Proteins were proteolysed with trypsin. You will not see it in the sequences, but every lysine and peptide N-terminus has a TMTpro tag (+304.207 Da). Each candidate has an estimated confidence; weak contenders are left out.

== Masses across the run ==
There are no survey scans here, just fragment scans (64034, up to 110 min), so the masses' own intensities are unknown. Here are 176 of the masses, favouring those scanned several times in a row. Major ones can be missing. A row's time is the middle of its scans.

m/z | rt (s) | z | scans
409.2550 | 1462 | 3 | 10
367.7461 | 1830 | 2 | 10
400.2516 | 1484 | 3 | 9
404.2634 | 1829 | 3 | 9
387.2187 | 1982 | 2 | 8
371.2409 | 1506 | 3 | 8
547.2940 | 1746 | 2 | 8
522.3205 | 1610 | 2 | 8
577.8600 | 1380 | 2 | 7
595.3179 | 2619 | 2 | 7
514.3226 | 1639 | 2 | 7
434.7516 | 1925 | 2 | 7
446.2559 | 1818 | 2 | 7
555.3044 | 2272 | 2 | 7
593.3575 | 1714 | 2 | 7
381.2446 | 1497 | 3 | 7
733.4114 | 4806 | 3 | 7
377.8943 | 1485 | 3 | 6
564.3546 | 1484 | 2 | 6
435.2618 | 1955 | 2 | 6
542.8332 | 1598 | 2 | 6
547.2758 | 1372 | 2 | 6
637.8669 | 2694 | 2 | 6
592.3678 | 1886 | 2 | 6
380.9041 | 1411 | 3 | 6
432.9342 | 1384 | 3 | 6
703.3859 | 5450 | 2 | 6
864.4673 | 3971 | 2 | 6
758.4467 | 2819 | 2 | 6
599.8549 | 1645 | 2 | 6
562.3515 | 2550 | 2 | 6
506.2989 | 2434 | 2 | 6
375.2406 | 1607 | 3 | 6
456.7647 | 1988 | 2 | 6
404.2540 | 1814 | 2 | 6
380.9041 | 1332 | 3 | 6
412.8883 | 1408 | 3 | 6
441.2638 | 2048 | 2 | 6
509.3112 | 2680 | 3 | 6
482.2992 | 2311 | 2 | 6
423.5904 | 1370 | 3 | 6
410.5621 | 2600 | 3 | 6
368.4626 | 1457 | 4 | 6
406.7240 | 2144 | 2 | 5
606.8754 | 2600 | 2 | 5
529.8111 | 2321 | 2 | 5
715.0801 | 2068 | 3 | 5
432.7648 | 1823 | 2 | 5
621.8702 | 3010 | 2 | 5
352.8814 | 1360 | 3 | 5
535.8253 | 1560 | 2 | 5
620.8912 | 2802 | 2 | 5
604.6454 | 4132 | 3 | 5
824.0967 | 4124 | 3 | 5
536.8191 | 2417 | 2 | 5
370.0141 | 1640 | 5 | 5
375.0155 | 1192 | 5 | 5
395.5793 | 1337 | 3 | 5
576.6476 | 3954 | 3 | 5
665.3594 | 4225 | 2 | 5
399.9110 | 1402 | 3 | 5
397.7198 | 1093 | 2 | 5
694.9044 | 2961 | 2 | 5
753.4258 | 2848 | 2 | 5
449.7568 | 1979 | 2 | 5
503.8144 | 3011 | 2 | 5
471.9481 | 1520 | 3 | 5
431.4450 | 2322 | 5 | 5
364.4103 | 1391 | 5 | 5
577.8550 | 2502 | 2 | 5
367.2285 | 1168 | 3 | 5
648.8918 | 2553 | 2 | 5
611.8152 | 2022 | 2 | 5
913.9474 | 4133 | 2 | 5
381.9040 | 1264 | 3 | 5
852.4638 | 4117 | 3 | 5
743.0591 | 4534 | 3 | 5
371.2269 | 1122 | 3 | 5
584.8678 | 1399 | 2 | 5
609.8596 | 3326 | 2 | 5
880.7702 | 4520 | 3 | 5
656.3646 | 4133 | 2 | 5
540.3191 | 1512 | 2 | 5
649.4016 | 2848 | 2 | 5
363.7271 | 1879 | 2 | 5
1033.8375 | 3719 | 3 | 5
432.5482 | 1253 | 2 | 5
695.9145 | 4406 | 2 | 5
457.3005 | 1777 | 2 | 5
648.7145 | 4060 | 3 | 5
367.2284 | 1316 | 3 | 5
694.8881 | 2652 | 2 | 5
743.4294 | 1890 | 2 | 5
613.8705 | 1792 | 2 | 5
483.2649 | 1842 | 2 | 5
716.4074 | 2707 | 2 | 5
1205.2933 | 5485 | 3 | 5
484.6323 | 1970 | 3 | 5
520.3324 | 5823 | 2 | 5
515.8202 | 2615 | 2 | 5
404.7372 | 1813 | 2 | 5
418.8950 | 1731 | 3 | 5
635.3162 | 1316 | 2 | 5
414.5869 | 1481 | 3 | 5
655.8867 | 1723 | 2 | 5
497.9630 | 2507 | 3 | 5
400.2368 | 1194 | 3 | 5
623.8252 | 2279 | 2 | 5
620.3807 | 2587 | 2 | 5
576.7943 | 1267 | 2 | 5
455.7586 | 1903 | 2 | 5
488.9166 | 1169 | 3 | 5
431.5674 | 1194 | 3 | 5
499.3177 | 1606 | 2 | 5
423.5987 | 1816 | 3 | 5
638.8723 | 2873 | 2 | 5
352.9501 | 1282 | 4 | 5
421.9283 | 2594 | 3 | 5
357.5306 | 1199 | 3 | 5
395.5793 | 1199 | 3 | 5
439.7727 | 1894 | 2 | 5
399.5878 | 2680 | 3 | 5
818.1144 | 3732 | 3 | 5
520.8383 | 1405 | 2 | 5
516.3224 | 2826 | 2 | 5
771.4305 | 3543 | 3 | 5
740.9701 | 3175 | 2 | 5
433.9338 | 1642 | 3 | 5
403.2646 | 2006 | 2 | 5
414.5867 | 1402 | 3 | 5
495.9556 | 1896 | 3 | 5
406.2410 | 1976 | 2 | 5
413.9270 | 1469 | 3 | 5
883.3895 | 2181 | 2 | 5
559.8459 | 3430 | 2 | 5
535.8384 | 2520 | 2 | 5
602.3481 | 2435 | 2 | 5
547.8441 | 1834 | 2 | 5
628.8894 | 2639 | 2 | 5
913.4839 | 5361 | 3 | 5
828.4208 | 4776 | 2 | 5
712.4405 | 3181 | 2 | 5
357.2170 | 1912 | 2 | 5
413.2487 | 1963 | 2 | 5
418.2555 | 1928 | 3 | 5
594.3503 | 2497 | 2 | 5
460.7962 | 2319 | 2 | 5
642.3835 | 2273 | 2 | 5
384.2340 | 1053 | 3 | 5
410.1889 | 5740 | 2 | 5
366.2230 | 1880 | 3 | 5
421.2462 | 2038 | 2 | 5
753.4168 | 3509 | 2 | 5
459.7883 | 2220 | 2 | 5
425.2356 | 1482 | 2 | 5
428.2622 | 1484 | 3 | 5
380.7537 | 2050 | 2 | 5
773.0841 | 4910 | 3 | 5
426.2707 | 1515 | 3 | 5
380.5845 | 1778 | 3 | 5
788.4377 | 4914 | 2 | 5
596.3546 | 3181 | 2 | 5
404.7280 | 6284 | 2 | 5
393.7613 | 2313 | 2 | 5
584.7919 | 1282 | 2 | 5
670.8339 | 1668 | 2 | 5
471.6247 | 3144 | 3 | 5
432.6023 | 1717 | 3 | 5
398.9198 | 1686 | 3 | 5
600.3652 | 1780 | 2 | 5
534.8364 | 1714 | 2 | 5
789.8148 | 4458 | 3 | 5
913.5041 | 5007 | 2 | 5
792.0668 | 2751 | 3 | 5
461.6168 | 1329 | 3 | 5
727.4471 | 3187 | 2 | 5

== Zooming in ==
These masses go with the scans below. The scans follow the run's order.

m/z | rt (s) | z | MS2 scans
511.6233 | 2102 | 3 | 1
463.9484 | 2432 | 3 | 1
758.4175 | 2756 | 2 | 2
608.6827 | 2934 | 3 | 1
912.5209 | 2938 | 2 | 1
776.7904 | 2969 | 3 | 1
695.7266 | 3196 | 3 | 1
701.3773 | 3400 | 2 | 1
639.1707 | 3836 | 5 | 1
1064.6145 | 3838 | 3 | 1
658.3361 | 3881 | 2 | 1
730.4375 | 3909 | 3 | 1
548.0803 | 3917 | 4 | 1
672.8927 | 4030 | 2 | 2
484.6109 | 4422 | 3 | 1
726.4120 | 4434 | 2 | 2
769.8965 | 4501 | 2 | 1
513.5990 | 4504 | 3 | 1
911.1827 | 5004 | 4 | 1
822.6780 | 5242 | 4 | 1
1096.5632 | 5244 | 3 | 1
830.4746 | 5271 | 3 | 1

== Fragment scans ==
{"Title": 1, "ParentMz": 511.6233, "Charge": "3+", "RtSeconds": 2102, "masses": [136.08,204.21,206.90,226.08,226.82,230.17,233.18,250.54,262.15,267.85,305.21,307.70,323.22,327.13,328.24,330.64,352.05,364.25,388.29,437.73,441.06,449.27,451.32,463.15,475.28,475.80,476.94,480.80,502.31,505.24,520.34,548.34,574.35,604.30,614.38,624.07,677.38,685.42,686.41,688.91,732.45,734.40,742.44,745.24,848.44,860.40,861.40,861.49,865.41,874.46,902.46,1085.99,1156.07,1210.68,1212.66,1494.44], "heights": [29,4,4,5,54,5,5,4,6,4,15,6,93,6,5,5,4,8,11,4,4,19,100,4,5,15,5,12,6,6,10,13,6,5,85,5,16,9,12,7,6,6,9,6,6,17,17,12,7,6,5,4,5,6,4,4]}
Sequence: GSVENGAYK 99%
Fragment ions: imm(Y) (136.08); cleaved tag (305.21); y2++ (307.70); b2+ (449.27); y1+ (451.32); a3+ (520.34); b3+ (548.34); y2+ (614.38); b4+ (677.38); y3+ (685.42); y4+ (742.44); b6+ (848.44); b7-NH3+ (902.46)

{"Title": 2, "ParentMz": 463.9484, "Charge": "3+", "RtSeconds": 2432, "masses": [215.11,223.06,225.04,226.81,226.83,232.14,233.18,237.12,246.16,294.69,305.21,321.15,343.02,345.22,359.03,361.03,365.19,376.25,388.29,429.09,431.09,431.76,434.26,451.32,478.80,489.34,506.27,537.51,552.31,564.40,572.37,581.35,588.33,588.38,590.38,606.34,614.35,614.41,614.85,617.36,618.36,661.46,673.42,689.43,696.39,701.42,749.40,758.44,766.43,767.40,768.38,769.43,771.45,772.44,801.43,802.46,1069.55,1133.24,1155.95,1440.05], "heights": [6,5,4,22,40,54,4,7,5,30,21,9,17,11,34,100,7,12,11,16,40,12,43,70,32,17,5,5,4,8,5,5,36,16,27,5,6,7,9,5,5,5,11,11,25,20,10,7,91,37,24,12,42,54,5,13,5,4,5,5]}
Sequence: EPGLTHK 95%
Fragment ions: y2++ (294.69); cleaved tag (305.21); y3++ (345.22); b1+ (434.26); y1+ (451.32); y6++ (478.80); internal-PGLTH (506.27); b3+ (588.33); y2+ (588.38); a4+ (673.42); y3+ (689.43); b4+ (701.42); b5+ (802.46)

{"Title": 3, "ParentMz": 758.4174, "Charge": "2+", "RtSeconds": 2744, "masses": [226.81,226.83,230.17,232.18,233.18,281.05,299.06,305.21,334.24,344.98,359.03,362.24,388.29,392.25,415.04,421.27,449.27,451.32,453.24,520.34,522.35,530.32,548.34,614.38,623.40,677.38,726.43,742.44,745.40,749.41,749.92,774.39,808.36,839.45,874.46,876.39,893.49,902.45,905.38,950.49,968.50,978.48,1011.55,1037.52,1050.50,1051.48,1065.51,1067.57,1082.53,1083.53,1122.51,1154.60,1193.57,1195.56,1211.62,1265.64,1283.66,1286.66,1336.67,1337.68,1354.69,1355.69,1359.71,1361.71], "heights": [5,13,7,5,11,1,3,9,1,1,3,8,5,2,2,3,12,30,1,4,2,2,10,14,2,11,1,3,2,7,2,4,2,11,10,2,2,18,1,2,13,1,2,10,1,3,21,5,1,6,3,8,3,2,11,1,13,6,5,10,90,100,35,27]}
Against scan 1, the neutral mass is about 17.03 Da lighter. The peaks in common include that scan's b2+, b3+, b4+, y1+, y2+ and y4+.
Sequence: GSVEN[-17.0265]GAYK 90%
Fragment ions: cleaved tag (305.21); a1+ (334.24); b1+ (362.24); a2+ (421.27); b2+ (449.27); y1+ (451.32); a3+ (520.34); b3-H2O+ (530.32); b3+ (548.34); y2+ (614.38); b4+ (677.38); y4+ (742.44); precursor-H2O++ (749.41); b5+ (774.39); y5+ (839.45); a7+ (874.46); b7+ (902.45); y6-H2O+ (950.49); y6+ (968.50); a8+ (1037.52); b8+ (1065.51); y7+ (1067.57); y8+ (1154.60)

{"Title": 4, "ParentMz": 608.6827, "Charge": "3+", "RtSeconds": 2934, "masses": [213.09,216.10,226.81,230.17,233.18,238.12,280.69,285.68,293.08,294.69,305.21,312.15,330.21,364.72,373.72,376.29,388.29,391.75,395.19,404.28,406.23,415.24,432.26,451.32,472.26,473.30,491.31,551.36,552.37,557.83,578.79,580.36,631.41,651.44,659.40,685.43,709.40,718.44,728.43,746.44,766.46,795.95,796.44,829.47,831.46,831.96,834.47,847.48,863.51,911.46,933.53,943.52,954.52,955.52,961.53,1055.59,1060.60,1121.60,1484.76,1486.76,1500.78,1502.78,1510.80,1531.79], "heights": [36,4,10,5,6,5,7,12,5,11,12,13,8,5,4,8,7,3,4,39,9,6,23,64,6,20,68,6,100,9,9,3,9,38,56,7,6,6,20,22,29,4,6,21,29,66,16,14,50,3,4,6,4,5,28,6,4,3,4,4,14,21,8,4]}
Sequence: VSPASTNPDVTK 99%
Fragment ions: internal-PD (213.09); internal-TN (216.10); cleaved tag (305.21); internal-PDV (312.15); a1+ (376.29); b1+ (404.28); y5++ (432.26); y1+ (451.32); b2-H2O+ (473.30); b2+ (491.31); y2+ (552.37); a4+ (631.41); y3+ (651.44); b4+ (659.40); a5+ (718.44); b5-H2O+ (728.43); b5+ (746.44); y4+ (766.46); b6-H2O+ (829.47); b6+ (847.48); y5+ (863.51); a7+ (933.53); b7-H2O+ (943.52); b7+ (961.53); y7-H2O+ (1060.60)

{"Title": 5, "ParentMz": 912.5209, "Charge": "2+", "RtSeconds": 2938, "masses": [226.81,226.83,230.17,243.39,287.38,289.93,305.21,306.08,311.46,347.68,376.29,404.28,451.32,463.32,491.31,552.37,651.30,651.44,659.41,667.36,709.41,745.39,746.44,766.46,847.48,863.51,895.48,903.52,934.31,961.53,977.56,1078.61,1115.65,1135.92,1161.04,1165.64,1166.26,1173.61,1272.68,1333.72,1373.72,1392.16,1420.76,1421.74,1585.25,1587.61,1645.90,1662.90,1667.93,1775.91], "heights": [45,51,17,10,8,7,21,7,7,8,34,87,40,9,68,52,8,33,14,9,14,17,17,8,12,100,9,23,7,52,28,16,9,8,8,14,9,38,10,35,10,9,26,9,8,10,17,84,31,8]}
The same neutral mass as scan 4, at another charge and at about the same time. Shared peaks include that scan's b5+, b6+, b7+, y1+, y2+, y3+, y4+ and y5+.
Sequence: VSPASTNPDVTK 99%
Fragment ions: cleaved tag (305.21); a1+ (376.29); b1+ (404.28); y1+ (451.32); a2+ (463.32); b2+ (491.31); y2+ (552.37); y3+ (651.44); b4+ (659.41); y10++ (667.36); b5+ (746.44); y4+ (766.46); b6+ (847.48); y5+ (863.51); precursor-H2O++ (903.52); b7+ (961.53); y6+ (977.56); y7+ (1078.61); y8+ (1165.64); b9+ (1173.61); b10+ (1272.68); y10+ (1333.72); b11+ (1373.72); y11+ (1420.76)

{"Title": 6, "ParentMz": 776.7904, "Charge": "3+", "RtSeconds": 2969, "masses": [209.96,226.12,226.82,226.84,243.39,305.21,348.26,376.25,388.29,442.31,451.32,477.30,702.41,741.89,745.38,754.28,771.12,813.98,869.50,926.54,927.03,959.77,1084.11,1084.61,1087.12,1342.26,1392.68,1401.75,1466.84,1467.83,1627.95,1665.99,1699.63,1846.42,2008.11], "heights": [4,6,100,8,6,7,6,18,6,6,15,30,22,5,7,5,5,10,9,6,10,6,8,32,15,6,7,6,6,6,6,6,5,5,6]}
Sequence: ATPQPSSETLEKK 90%
Fragment ions: cleaved tag (305.21); a1+ (348.26); b1+ (376.25); y2++ (442.31); y1+ (451.32); b2+ (477.30); b4+ (702.41); precursor-NH3+++ (771.12); y9++ (813.98); y10-NH3++ (869.50); y11++ (926.54)

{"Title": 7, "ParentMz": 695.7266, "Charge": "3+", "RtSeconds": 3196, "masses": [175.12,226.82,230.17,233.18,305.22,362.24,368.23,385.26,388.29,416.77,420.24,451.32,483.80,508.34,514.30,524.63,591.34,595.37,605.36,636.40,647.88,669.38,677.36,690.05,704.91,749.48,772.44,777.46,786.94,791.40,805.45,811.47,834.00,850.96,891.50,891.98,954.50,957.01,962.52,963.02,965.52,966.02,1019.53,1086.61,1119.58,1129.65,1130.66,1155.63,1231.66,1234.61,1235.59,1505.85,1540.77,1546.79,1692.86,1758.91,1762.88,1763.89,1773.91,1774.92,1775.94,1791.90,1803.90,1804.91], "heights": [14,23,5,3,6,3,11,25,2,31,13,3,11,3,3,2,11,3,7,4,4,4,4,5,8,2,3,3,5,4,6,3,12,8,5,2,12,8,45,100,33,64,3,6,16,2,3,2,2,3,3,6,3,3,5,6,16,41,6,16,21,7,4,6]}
Sequence: GGKDTNLNYEPLR 99%
Fragment ions: y1+ (175.12); cleaved tag (305.22); b1+ (362.24); y3-NH3+ (368.23); y3+ (385.26); b4++ (483.80); y4+ (514.30); b6++ (591.34); b7++ (647.88); y5+ (677.36); precursor-NH3+++ (690.05); b8++ (704.91); y6+ (791.40); b10++ (850.96); y9+ (1119.58); y10+ (1234.61)

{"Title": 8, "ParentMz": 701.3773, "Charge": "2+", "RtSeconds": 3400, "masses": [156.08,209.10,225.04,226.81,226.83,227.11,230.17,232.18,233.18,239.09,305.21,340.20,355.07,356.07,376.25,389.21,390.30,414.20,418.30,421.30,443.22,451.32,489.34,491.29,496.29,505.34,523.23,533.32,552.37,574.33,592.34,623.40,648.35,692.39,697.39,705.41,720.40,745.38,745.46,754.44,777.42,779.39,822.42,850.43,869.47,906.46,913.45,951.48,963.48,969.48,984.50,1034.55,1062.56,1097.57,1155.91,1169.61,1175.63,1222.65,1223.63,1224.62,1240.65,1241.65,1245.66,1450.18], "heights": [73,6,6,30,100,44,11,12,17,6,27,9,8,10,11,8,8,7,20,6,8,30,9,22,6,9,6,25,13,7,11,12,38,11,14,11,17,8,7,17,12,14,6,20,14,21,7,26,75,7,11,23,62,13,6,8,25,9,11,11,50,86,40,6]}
Sequence: WTQGEGVIAH 99%
Fragment ions: y1+ (156.08); y2-H2O+ (209.10); y2+ (227.11); cleaved tag (305.21); y3+ (340.20); b1+ (491.29); y5+ (496.29); b2-H2O+ (574.33); b2+ (592.34); b3+ (720.40); b4+ (777.42); b5+ (906.46); b6+ (963.48); a7+ (1034.55); b7+ (1062.56); b8+ (1175.63)

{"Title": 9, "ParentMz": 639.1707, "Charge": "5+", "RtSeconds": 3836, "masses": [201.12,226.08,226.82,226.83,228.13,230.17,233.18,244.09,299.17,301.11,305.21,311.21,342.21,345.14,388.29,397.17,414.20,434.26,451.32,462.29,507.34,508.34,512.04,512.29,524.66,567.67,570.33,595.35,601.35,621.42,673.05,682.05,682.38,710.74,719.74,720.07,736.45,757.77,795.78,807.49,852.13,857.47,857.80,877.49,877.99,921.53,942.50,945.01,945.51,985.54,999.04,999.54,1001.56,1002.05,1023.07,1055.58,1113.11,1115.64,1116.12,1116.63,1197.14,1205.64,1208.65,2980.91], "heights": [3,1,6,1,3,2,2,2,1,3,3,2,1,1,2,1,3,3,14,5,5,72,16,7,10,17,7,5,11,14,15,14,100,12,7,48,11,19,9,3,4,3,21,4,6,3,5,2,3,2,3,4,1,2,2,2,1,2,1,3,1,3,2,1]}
Sequence: EGKTDKETNEILNADLGK 99%
Fragment ions: internal-NE-H2O (226.08); internal-LN (228.13); internal-NE (244.09); internal-LNA (299.17); internal-NAD (301.11); cleaved tag (305.21); y3++ (311.21); internal-ETN (345.14); internal-LNAD (414.20); b1+ (434.26); y1+ (451.32); b3++ (462.29); y2+ (508.34); b6+++ (524.66); b7+++ (567.67); b5++ (570.33); b8+++ (601.35); y3+ (621.42); b10+++ (682.38); b11+++ (720.07); y4+ (736.45); b12+++ (757.77); b13+++ (795.78); y5+ (807.49); b15+++ (857.80); y6+ (921.53); b10++ (1023.07)

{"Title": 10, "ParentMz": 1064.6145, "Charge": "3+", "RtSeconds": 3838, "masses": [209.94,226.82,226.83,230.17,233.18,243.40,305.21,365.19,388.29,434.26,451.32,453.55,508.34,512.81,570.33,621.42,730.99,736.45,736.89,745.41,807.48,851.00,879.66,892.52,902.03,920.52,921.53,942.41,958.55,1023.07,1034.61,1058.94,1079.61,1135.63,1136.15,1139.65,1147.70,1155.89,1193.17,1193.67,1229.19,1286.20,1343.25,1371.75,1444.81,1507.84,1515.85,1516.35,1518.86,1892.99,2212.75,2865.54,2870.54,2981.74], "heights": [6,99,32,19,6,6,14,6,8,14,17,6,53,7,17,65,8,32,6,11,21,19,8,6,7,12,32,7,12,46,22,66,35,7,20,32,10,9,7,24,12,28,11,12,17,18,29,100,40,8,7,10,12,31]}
The same neutral mass as scan 9, in a different charge state and at about the same time. Recurring here: scan 9's b5++, b10++, y1+, y2+, y3+, y4+, y5+ and y6+.
Sequence: EGKTDKETNEILNADLGK 99%
Fragment ions: cleaved tag (305.21); b1+ (434.26); y1+ (451.32); y2+ (508.34); b4++ (512.81); b5++ (570.33); y3+ (621.42); y4+ (736.45); y5+ (807.48); b7++ (851.00); b8-H2O++ (892.52); y6+ (921.53); b9++ (958.55); b10++ (1023.07); y7+ (1034.61); precursor-NH3+++ (1058.94); b11++ (1079.61); b12++ (1136.15); b5+ (1139.65); y8+ (1147.70); b13++ (1193.17); b15++ (1286.20)

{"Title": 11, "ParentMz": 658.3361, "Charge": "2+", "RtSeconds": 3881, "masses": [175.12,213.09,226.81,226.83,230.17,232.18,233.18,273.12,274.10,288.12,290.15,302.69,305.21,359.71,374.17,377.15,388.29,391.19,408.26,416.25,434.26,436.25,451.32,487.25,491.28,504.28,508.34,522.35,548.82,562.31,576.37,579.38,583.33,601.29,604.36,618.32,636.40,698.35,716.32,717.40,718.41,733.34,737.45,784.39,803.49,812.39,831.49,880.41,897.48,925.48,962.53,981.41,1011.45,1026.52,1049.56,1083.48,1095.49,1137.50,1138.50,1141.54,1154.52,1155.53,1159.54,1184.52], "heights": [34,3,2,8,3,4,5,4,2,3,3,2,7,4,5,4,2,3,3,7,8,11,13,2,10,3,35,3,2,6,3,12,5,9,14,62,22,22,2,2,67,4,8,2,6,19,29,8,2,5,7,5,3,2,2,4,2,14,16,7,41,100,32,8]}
Sequence: MFDNLTDR 99%
Fragment ions: y1+ (175.12); y2-NH3+ (273.12); y2+ (290.15); cleaved tag (305.21); y3-NH3+ (374.17); internal-FDN (377.15); y3+ (391.19); a1+ (408.26); b1+ (436.25); y4-NH3+ (487.25); y4+ (504.28); b2+ (583.33); y5-NH3+ (601.29); y5+ (618.32); b3+ (698.35); y6-NH3+ (716.32); y6+ (733.34); a4+ (784.39); b4+ (812.39); y7+ (880.41); a5+ (897.48); b5+ (925.48); b6+ (1026.52); b7+ (1141.54)
Further peaks fit a co-eluting peptide: EGLNIMSGETGAGK (3+, m/z 658.03): y1+ (451.32); b2+ (491.28); y2+ (508.34); y3+ (579.38); b3+ (604.36); y4+ (636.40); b4+ (718.41); y5+ (737.45); b5+ (831.49); b6+ (962.53); b7+ (1049.56)

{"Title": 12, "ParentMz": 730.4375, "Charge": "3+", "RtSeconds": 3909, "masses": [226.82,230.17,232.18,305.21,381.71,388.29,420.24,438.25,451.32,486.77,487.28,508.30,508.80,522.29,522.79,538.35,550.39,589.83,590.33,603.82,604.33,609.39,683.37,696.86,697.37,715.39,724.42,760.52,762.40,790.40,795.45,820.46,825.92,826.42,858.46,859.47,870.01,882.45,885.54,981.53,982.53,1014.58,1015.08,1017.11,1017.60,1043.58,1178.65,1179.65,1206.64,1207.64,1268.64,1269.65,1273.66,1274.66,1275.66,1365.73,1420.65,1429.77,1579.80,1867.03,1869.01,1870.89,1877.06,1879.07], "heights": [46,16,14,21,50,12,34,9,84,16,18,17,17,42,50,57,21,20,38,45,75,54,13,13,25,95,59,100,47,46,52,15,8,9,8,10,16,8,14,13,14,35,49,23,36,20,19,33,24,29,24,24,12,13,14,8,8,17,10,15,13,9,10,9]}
Sequence: DIGYEKDPLVK 98%
Fragment ions: cleaved tag (305.21); b1+ (420.24); y1+ (451.32); y2+ (550.39); b7++ (715.39); y4+ (760.52); b9++ (820.46); b5+ (882.45); y10++ (885.54); b7+ (1429.77)
Further peaks fit a co-eluting peptide: REGDLPAYWADASK (3+, m/z 729.73): y2+ (538.35); y3+ (609.39); y4+ (724.42); b4+ (762.40); y5+ (795.45); y6+ (981.53); b7+ (1043.58); b8+ (1206.64)

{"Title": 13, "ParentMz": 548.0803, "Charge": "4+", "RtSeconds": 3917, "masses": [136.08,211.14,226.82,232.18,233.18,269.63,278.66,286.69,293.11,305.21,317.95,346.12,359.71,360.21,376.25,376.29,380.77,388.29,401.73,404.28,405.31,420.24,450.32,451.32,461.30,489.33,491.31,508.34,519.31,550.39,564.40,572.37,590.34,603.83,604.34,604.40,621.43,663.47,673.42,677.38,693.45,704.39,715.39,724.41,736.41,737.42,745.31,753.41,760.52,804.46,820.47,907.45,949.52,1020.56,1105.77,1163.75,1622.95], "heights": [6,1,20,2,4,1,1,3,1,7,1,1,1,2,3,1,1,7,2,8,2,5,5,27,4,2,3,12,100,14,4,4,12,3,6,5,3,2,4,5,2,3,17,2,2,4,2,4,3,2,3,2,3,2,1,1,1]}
The same neutral mass as scan 12, in a different charge state and at about the same time. The peaks in common include that scan's b1+, b7++, y1+, y2+ and y4+.
Sequence: DIGYEKDPLVK 99%
Fragment ions: imm(Y) (136.08); cleaved tag (305.21); y4++ (380.77); b1+ (420.24); y1+ (451.32); y2+ (550.39); b3+ (590.34); y3+ (663.47); internal-EKD (677.38); b7++ (715.39); b4+ (753.41); y4+ (760.52)
Further peaks fit a co-eluting peptide: SVLSEEALGK (3+, m/z 547.66): b2+ (491.31); y2+ (508.34); b3+ (604.40); y3+ (621.43); b5+ (820.47); b6+ (949.52)

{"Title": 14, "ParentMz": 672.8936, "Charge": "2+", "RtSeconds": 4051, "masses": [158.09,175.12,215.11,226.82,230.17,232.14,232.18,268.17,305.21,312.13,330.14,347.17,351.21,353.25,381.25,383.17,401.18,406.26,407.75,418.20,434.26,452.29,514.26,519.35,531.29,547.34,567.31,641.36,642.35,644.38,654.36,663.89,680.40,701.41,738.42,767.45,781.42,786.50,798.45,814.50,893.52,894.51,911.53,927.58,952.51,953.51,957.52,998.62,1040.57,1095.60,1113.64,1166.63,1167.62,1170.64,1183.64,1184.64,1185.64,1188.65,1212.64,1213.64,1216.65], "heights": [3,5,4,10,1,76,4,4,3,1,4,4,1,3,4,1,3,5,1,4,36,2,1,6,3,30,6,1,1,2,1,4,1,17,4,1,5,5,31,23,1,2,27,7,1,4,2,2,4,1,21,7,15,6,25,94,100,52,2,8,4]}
Sequence: ELPGLIADGR 99%
Fragment ions: y1-NH3+ (158.09); y1+ (175.12); y2-NH3+ (215.11); y2+ (232.14); internal-LPG (268.17); cleaved tag (305.21); y3-NH3+ (330.14); y3+ (347.17); internal-LPGL (381.25); y4-NH3+ (401.18); a1+ (406.26); y4+ (418.20); b1+ (434.26); internal-PGLIA (452.29); y5-NH3+ (514.26); a2+ (519.35); y5+ (531.29); b2+ (547.34); internal-PGLIAD (567.31); precursor-H2O++ (663.89); b4+ (701.41); y8-NH3+ (781.42); a5+ (786.50); y8+ (798.45); b5+ (814.50); y9-H2O+ (893.52); y9-NH3+ (894.51); y9+ (911.53); b6+ (927.58); b7+ (998.62); b8+ (1113.64)

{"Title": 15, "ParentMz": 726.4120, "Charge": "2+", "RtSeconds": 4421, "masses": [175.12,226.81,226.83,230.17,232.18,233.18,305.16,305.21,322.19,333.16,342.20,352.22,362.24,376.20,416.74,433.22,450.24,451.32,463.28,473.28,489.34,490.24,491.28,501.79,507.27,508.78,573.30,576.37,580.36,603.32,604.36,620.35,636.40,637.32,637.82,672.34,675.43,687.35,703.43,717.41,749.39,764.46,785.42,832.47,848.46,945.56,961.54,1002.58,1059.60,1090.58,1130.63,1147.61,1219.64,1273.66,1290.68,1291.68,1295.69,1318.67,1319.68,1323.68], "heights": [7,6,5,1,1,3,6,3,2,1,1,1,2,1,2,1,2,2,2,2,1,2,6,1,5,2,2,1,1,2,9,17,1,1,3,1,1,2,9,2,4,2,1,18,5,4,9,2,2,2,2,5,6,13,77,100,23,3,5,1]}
Sequence: GELVEIGGAFR 99%
Fragment ions: y1+ (175.12); y2-NH3+ (305.16); cleaved tag (305.21); y2+ (322.19); internal-GGAF (333.16); internal-ELV (342.20); b1+ (362.24); y3-NH3+ (376.20); y4-NH3+ (433.22); y4+ (450.24); a2+ (463.28); y5-NH3+ (490.24); b2+ (491.28); y5+ (507.27); a3+ (576.37); y6-NH3+ (603.32); b3+ (604.36); y6+ (620.35); a4+ (675.43); b4+ (703.43); precursor-H2O++ (717.41); y7+ (749.39); b5+ (832.47); y8+ (848.46); b6+ (945.56); y9+ (961.54); b7+ (1002.58); b8+ (1059.60); y10+ (1090.58); b9+ (1130.63)

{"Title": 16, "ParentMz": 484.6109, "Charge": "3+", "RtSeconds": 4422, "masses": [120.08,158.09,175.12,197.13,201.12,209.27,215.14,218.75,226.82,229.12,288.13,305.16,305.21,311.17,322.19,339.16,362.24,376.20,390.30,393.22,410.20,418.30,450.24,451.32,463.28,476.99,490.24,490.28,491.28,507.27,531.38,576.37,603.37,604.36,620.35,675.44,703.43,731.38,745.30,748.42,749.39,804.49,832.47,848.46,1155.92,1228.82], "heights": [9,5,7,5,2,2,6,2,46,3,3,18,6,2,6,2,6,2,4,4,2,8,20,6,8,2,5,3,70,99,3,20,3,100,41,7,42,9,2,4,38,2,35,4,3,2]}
The same neutral mass as scan 15, in a different charge state and at about the same time. The peaks in common include that scan's b5+, y1+, y2+, y4+, y5+, y6+, y7+ and y8+.
Sequence: GELVEIGGAFR 99%
Fragment ions: imm(F) (120.08); y1-NH3+ (158.09); y1+ (175.12); internal-VE-CO (201.12); internal-VE (229.12); y2-NH3+ (305.16); cleaved tag (305.21); y2+ (322.19); b1+ (362.24); y3-NH3+ (376.20); y3+ (393.22); y4+ (450.24); a2+ (463.28); y5-NH3+ (490.24); b2+ (491.28); y5+ (507.27); a3+ (576.37); b3+ (604.36); y6+ (620.35); a4+ (675.44); b4+ (703.43); y7-H2O+ (731.38); y7+ (749.39); b5+ (832.47); y8+ (848.46)

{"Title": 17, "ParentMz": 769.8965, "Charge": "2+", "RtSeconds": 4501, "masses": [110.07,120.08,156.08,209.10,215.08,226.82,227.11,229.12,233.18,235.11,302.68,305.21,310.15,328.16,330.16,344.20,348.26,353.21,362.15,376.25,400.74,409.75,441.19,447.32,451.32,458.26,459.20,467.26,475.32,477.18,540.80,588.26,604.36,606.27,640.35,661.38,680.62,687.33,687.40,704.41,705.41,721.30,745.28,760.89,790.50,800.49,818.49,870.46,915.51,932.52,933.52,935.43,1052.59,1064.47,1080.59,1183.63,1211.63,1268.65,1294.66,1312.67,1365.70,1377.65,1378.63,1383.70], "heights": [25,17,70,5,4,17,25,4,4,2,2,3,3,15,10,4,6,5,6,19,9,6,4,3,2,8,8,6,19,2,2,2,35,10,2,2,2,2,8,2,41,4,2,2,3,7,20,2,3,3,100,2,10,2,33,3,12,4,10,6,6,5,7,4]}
Sequence: AVETIDFMTAH 99%
Fragment ions: imm(H) (110.07); imm(F) (120.08); y1+ (156.08); y2-H2O+ (209.10); y2+ (227.11); internal-VE (229.12); cleaved tag (305.21); y3-H2O+ (310.15); y3+ (328.16); internal-VET (330.16); a1+ (348.26); b1+ (376.25); y4-H2O+ (441.19); a2+ (447.32); y4+ (459.20); b2+ (475.32); y5-H2O+ (588.26); b3+ (604.36); y5+ (606.27); b4-H2O+ (687.40); b4+ (705.41); y6+ (721.30); precursor-H2O++ (760.89); a5+ (790.50); b5-H2O+ (800.49); b5+ (818.49); b6-H2O+ (915.51); b6+ (933.52); y8+ (935.43); a7+ (1052.59); y9+ (1064.47); b7+ (1080.59); a8+ (1183.63); b8+ (1211.63); b9-H2O+ (1294.66); b9+ (1312.67); b10-H2O+ (1365.70); b10+ (1383.70)

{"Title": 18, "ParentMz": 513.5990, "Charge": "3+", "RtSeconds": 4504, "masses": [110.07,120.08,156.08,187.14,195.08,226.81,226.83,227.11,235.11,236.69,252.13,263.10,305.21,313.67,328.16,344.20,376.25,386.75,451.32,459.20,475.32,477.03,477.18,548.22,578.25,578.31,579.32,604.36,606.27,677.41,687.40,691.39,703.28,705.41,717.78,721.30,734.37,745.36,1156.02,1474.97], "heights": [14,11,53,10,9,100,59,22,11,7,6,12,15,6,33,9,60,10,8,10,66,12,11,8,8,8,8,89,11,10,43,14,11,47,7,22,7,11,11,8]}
Same neutral mass as scan 17, in a different charge state and at about the same time. Shared peaks include that scan's b3+, b4+, y1+, y2+, y3+, y4+, y5+ and y6+.
Sequence: AVETIDFMTAH 99%
Fragment ions: imm(H) (110.07); imm(F) (120.08); y1+ (156.08); y2+ (227.11); internal-DF-CO (235.11); internal-DF (263.10); cleaved tag (305.21); y3+ (328.16); b1+ (376.25); y4+ (459.20); b2+ (475.32); b3+ (604.36); y5+ (606.27); a4+ (677.41); b4-H2O+ (687.40); y6-H2O+ (703.28); b4+ (705.41); y6+ (721.30)

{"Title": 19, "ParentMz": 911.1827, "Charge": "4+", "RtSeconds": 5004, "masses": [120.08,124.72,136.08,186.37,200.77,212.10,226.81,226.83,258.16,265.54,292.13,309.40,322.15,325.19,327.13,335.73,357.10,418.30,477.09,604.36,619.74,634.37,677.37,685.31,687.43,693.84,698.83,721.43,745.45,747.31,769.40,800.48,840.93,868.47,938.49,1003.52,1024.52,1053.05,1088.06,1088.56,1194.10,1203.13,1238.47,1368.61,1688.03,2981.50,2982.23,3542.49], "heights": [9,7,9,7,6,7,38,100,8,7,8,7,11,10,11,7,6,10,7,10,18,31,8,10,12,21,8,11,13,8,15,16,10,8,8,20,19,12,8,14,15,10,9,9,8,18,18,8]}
Sequence: ITDFQDYQAIIGHQAVALDPNDTDQMDM[+15.9949]R 85%
Fragment ions: imm(F) (120.08); imm(Y) (136.08); y2-CH4SO+ (258.16); y2+ (322.15); internal-DPN (327.13); b1+ (418.30); y10++ (619.74); b3+ (634.37); y6-CH4SO+ (747.31); b15++ (1003.52); b6+ (1024.52); b16++ (1053.05); b17++ (1088.56); b19-NH3++ (1194.10); y10+ (1238.47)

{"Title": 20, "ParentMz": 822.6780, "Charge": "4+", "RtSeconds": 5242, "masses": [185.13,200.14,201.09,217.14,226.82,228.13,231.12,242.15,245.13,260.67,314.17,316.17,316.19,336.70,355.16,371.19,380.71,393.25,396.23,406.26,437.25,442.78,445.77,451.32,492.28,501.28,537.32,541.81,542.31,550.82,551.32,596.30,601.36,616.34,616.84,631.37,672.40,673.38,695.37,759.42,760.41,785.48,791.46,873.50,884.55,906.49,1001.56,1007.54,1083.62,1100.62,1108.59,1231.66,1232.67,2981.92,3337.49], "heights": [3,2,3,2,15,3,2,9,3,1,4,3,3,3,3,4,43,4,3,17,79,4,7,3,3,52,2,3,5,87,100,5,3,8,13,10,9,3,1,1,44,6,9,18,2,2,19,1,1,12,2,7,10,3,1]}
Sequence: GPAAALVQAAYYDDVDAALTTDPNEK 90%
Fragment ions: y4++ (396.23); y1+ (451.32); b4+ (601.36); b5+ (672.40); b6+ (785.48); y4+ (791.46); b7+ (884.55); y5+ (906.49); y6+ (1007.54); y7+ (1108.59)

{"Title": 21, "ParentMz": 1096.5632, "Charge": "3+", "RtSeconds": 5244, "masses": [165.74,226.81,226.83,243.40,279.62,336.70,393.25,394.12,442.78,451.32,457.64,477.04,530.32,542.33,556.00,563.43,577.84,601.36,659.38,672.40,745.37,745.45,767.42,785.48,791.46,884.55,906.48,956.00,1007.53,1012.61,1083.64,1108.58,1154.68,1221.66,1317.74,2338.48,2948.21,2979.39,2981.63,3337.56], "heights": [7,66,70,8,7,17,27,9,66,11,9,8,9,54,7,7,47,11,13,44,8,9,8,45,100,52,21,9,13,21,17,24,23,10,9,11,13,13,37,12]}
The same neutral mass as scan 20, in a different charge state and at about the same time. Shared peaks include that scan's b5+, b6+, b7+, y1+, y4+, y5+, y6+ and y7+.
Sequence: GPAAALVQAAYYDDVDAALTTDPNEK 99%
Fragment ions: internal-YDD (394.12); y1+ (451.32); b3+ (530.32); b4+ (601.36); b5+ (672.40); b6+ (785.48); y4+ (791.46); b7+ (884.55); y5+ (906.48); y6+ (1007.53); b8+ (1012.61); b9+ (1083.64); y7+ (1108.58); b10+ (1154.68); y8+ (1221.66); b11+ (1317.74)

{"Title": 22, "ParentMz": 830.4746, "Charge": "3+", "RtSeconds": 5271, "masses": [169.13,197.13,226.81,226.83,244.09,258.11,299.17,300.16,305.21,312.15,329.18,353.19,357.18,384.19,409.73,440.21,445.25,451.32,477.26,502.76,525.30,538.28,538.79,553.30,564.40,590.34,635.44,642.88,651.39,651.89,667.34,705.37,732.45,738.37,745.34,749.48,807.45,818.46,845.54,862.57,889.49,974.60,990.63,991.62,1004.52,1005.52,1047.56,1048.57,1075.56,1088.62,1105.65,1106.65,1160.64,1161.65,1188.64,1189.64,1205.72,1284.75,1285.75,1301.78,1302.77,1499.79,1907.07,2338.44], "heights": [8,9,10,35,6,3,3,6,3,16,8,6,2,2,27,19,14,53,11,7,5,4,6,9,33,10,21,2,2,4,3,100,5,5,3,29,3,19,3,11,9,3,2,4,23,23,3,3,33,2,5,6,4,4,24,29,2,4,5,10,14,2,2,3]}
Sequence: GDIDIADALPVDQLNALK 99%
Fragment ions: internal-PV-CO (169.13); internal-PV (197.13); internal-DQ (244.09); internal-ADA (258.11); internal-LNA (299.17); internal-DIA (300.16); cleaved tag (305.21); internal-PVD (312.15); internal-DQL (357.18); internal-PVDQ (440.21); y1+ (451.32); b2+ (477.26); internal-PVDQL (553.30); y2+ (564.40); b3+ (590.34); y3+ (635.44); y9-NH3++ (642.88); y9++ (651.39); y9++ M+1 (651.89); internal-PVDQLN (667.34); b4+ (705.37); y4-NH3+ (732.45); y4+ (749.48); b5+ (818.46); y5-NH3+ (845.54); y5+ (862.57); b6+ (889.49); y6+ (990.63); b7+ (1004.52); b7+ M+1 (1005.52); a8+ (1047.56); b8+ (1075.56); y7-NH3+ (1088.62); y7+ (1105.65); y7+ M+1 (1106.65); a9+ (1160.64); a9+ M+1 (1161.65); b9+ (1188.64); b9+ M+1 (1189.64); y9-NH3+ (1284.75); y9-NH3+ M+1 (1285.75); y9+ (1301.78); y9+ M+1 (1302.77); b12+ (1499.79)

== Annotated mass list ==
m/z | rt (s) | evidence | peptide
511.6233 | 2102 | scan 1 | GSVENGAYK
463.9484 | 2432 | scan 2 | EPGLTHK
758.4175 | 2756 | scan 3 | GSVEN[-17.0265]GAYK
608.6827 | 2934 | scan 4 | VSPASTNPDVTK
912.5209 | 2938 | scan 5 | VSPASTNPDVTK
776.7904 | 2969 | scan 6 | ATPQPSSETLEKK
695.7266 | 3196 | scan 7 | GGKDTNLNYEPLR
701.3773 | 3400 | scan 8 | WTQGEGVIAH
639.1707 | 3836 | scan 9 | EGKTDKETNEILNADLGK
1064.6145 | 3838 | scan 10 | EGKTDKETNEILNADLGK
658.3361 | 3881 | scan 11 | MFDNLTDR
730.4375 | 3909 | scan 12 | DIGYEKDPLVK
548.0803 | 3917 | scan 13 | DIGYEKDPLVK
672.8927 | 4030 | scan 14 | ELPGLIADGR
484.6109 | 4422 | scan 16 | GELVEIGGAFR
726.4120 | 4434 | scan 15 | GELVEIGGAFR
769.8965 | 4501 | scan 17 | AVETIDFMTAH
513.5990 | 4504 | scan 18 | AVETIDFMTAH
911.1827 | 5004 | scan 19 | ITDFQDYQAIIGHQAVALDPNDTDQMDM[+15.9949]R
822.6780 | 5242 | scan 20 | GPAAALVQAAYYDDVDAALTTDPNEK
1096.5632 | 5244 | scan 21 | GPAAALVQAAYYDDVDAALTTDPNEK
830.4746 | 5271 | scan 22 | GDIDIADALPVDQLNALK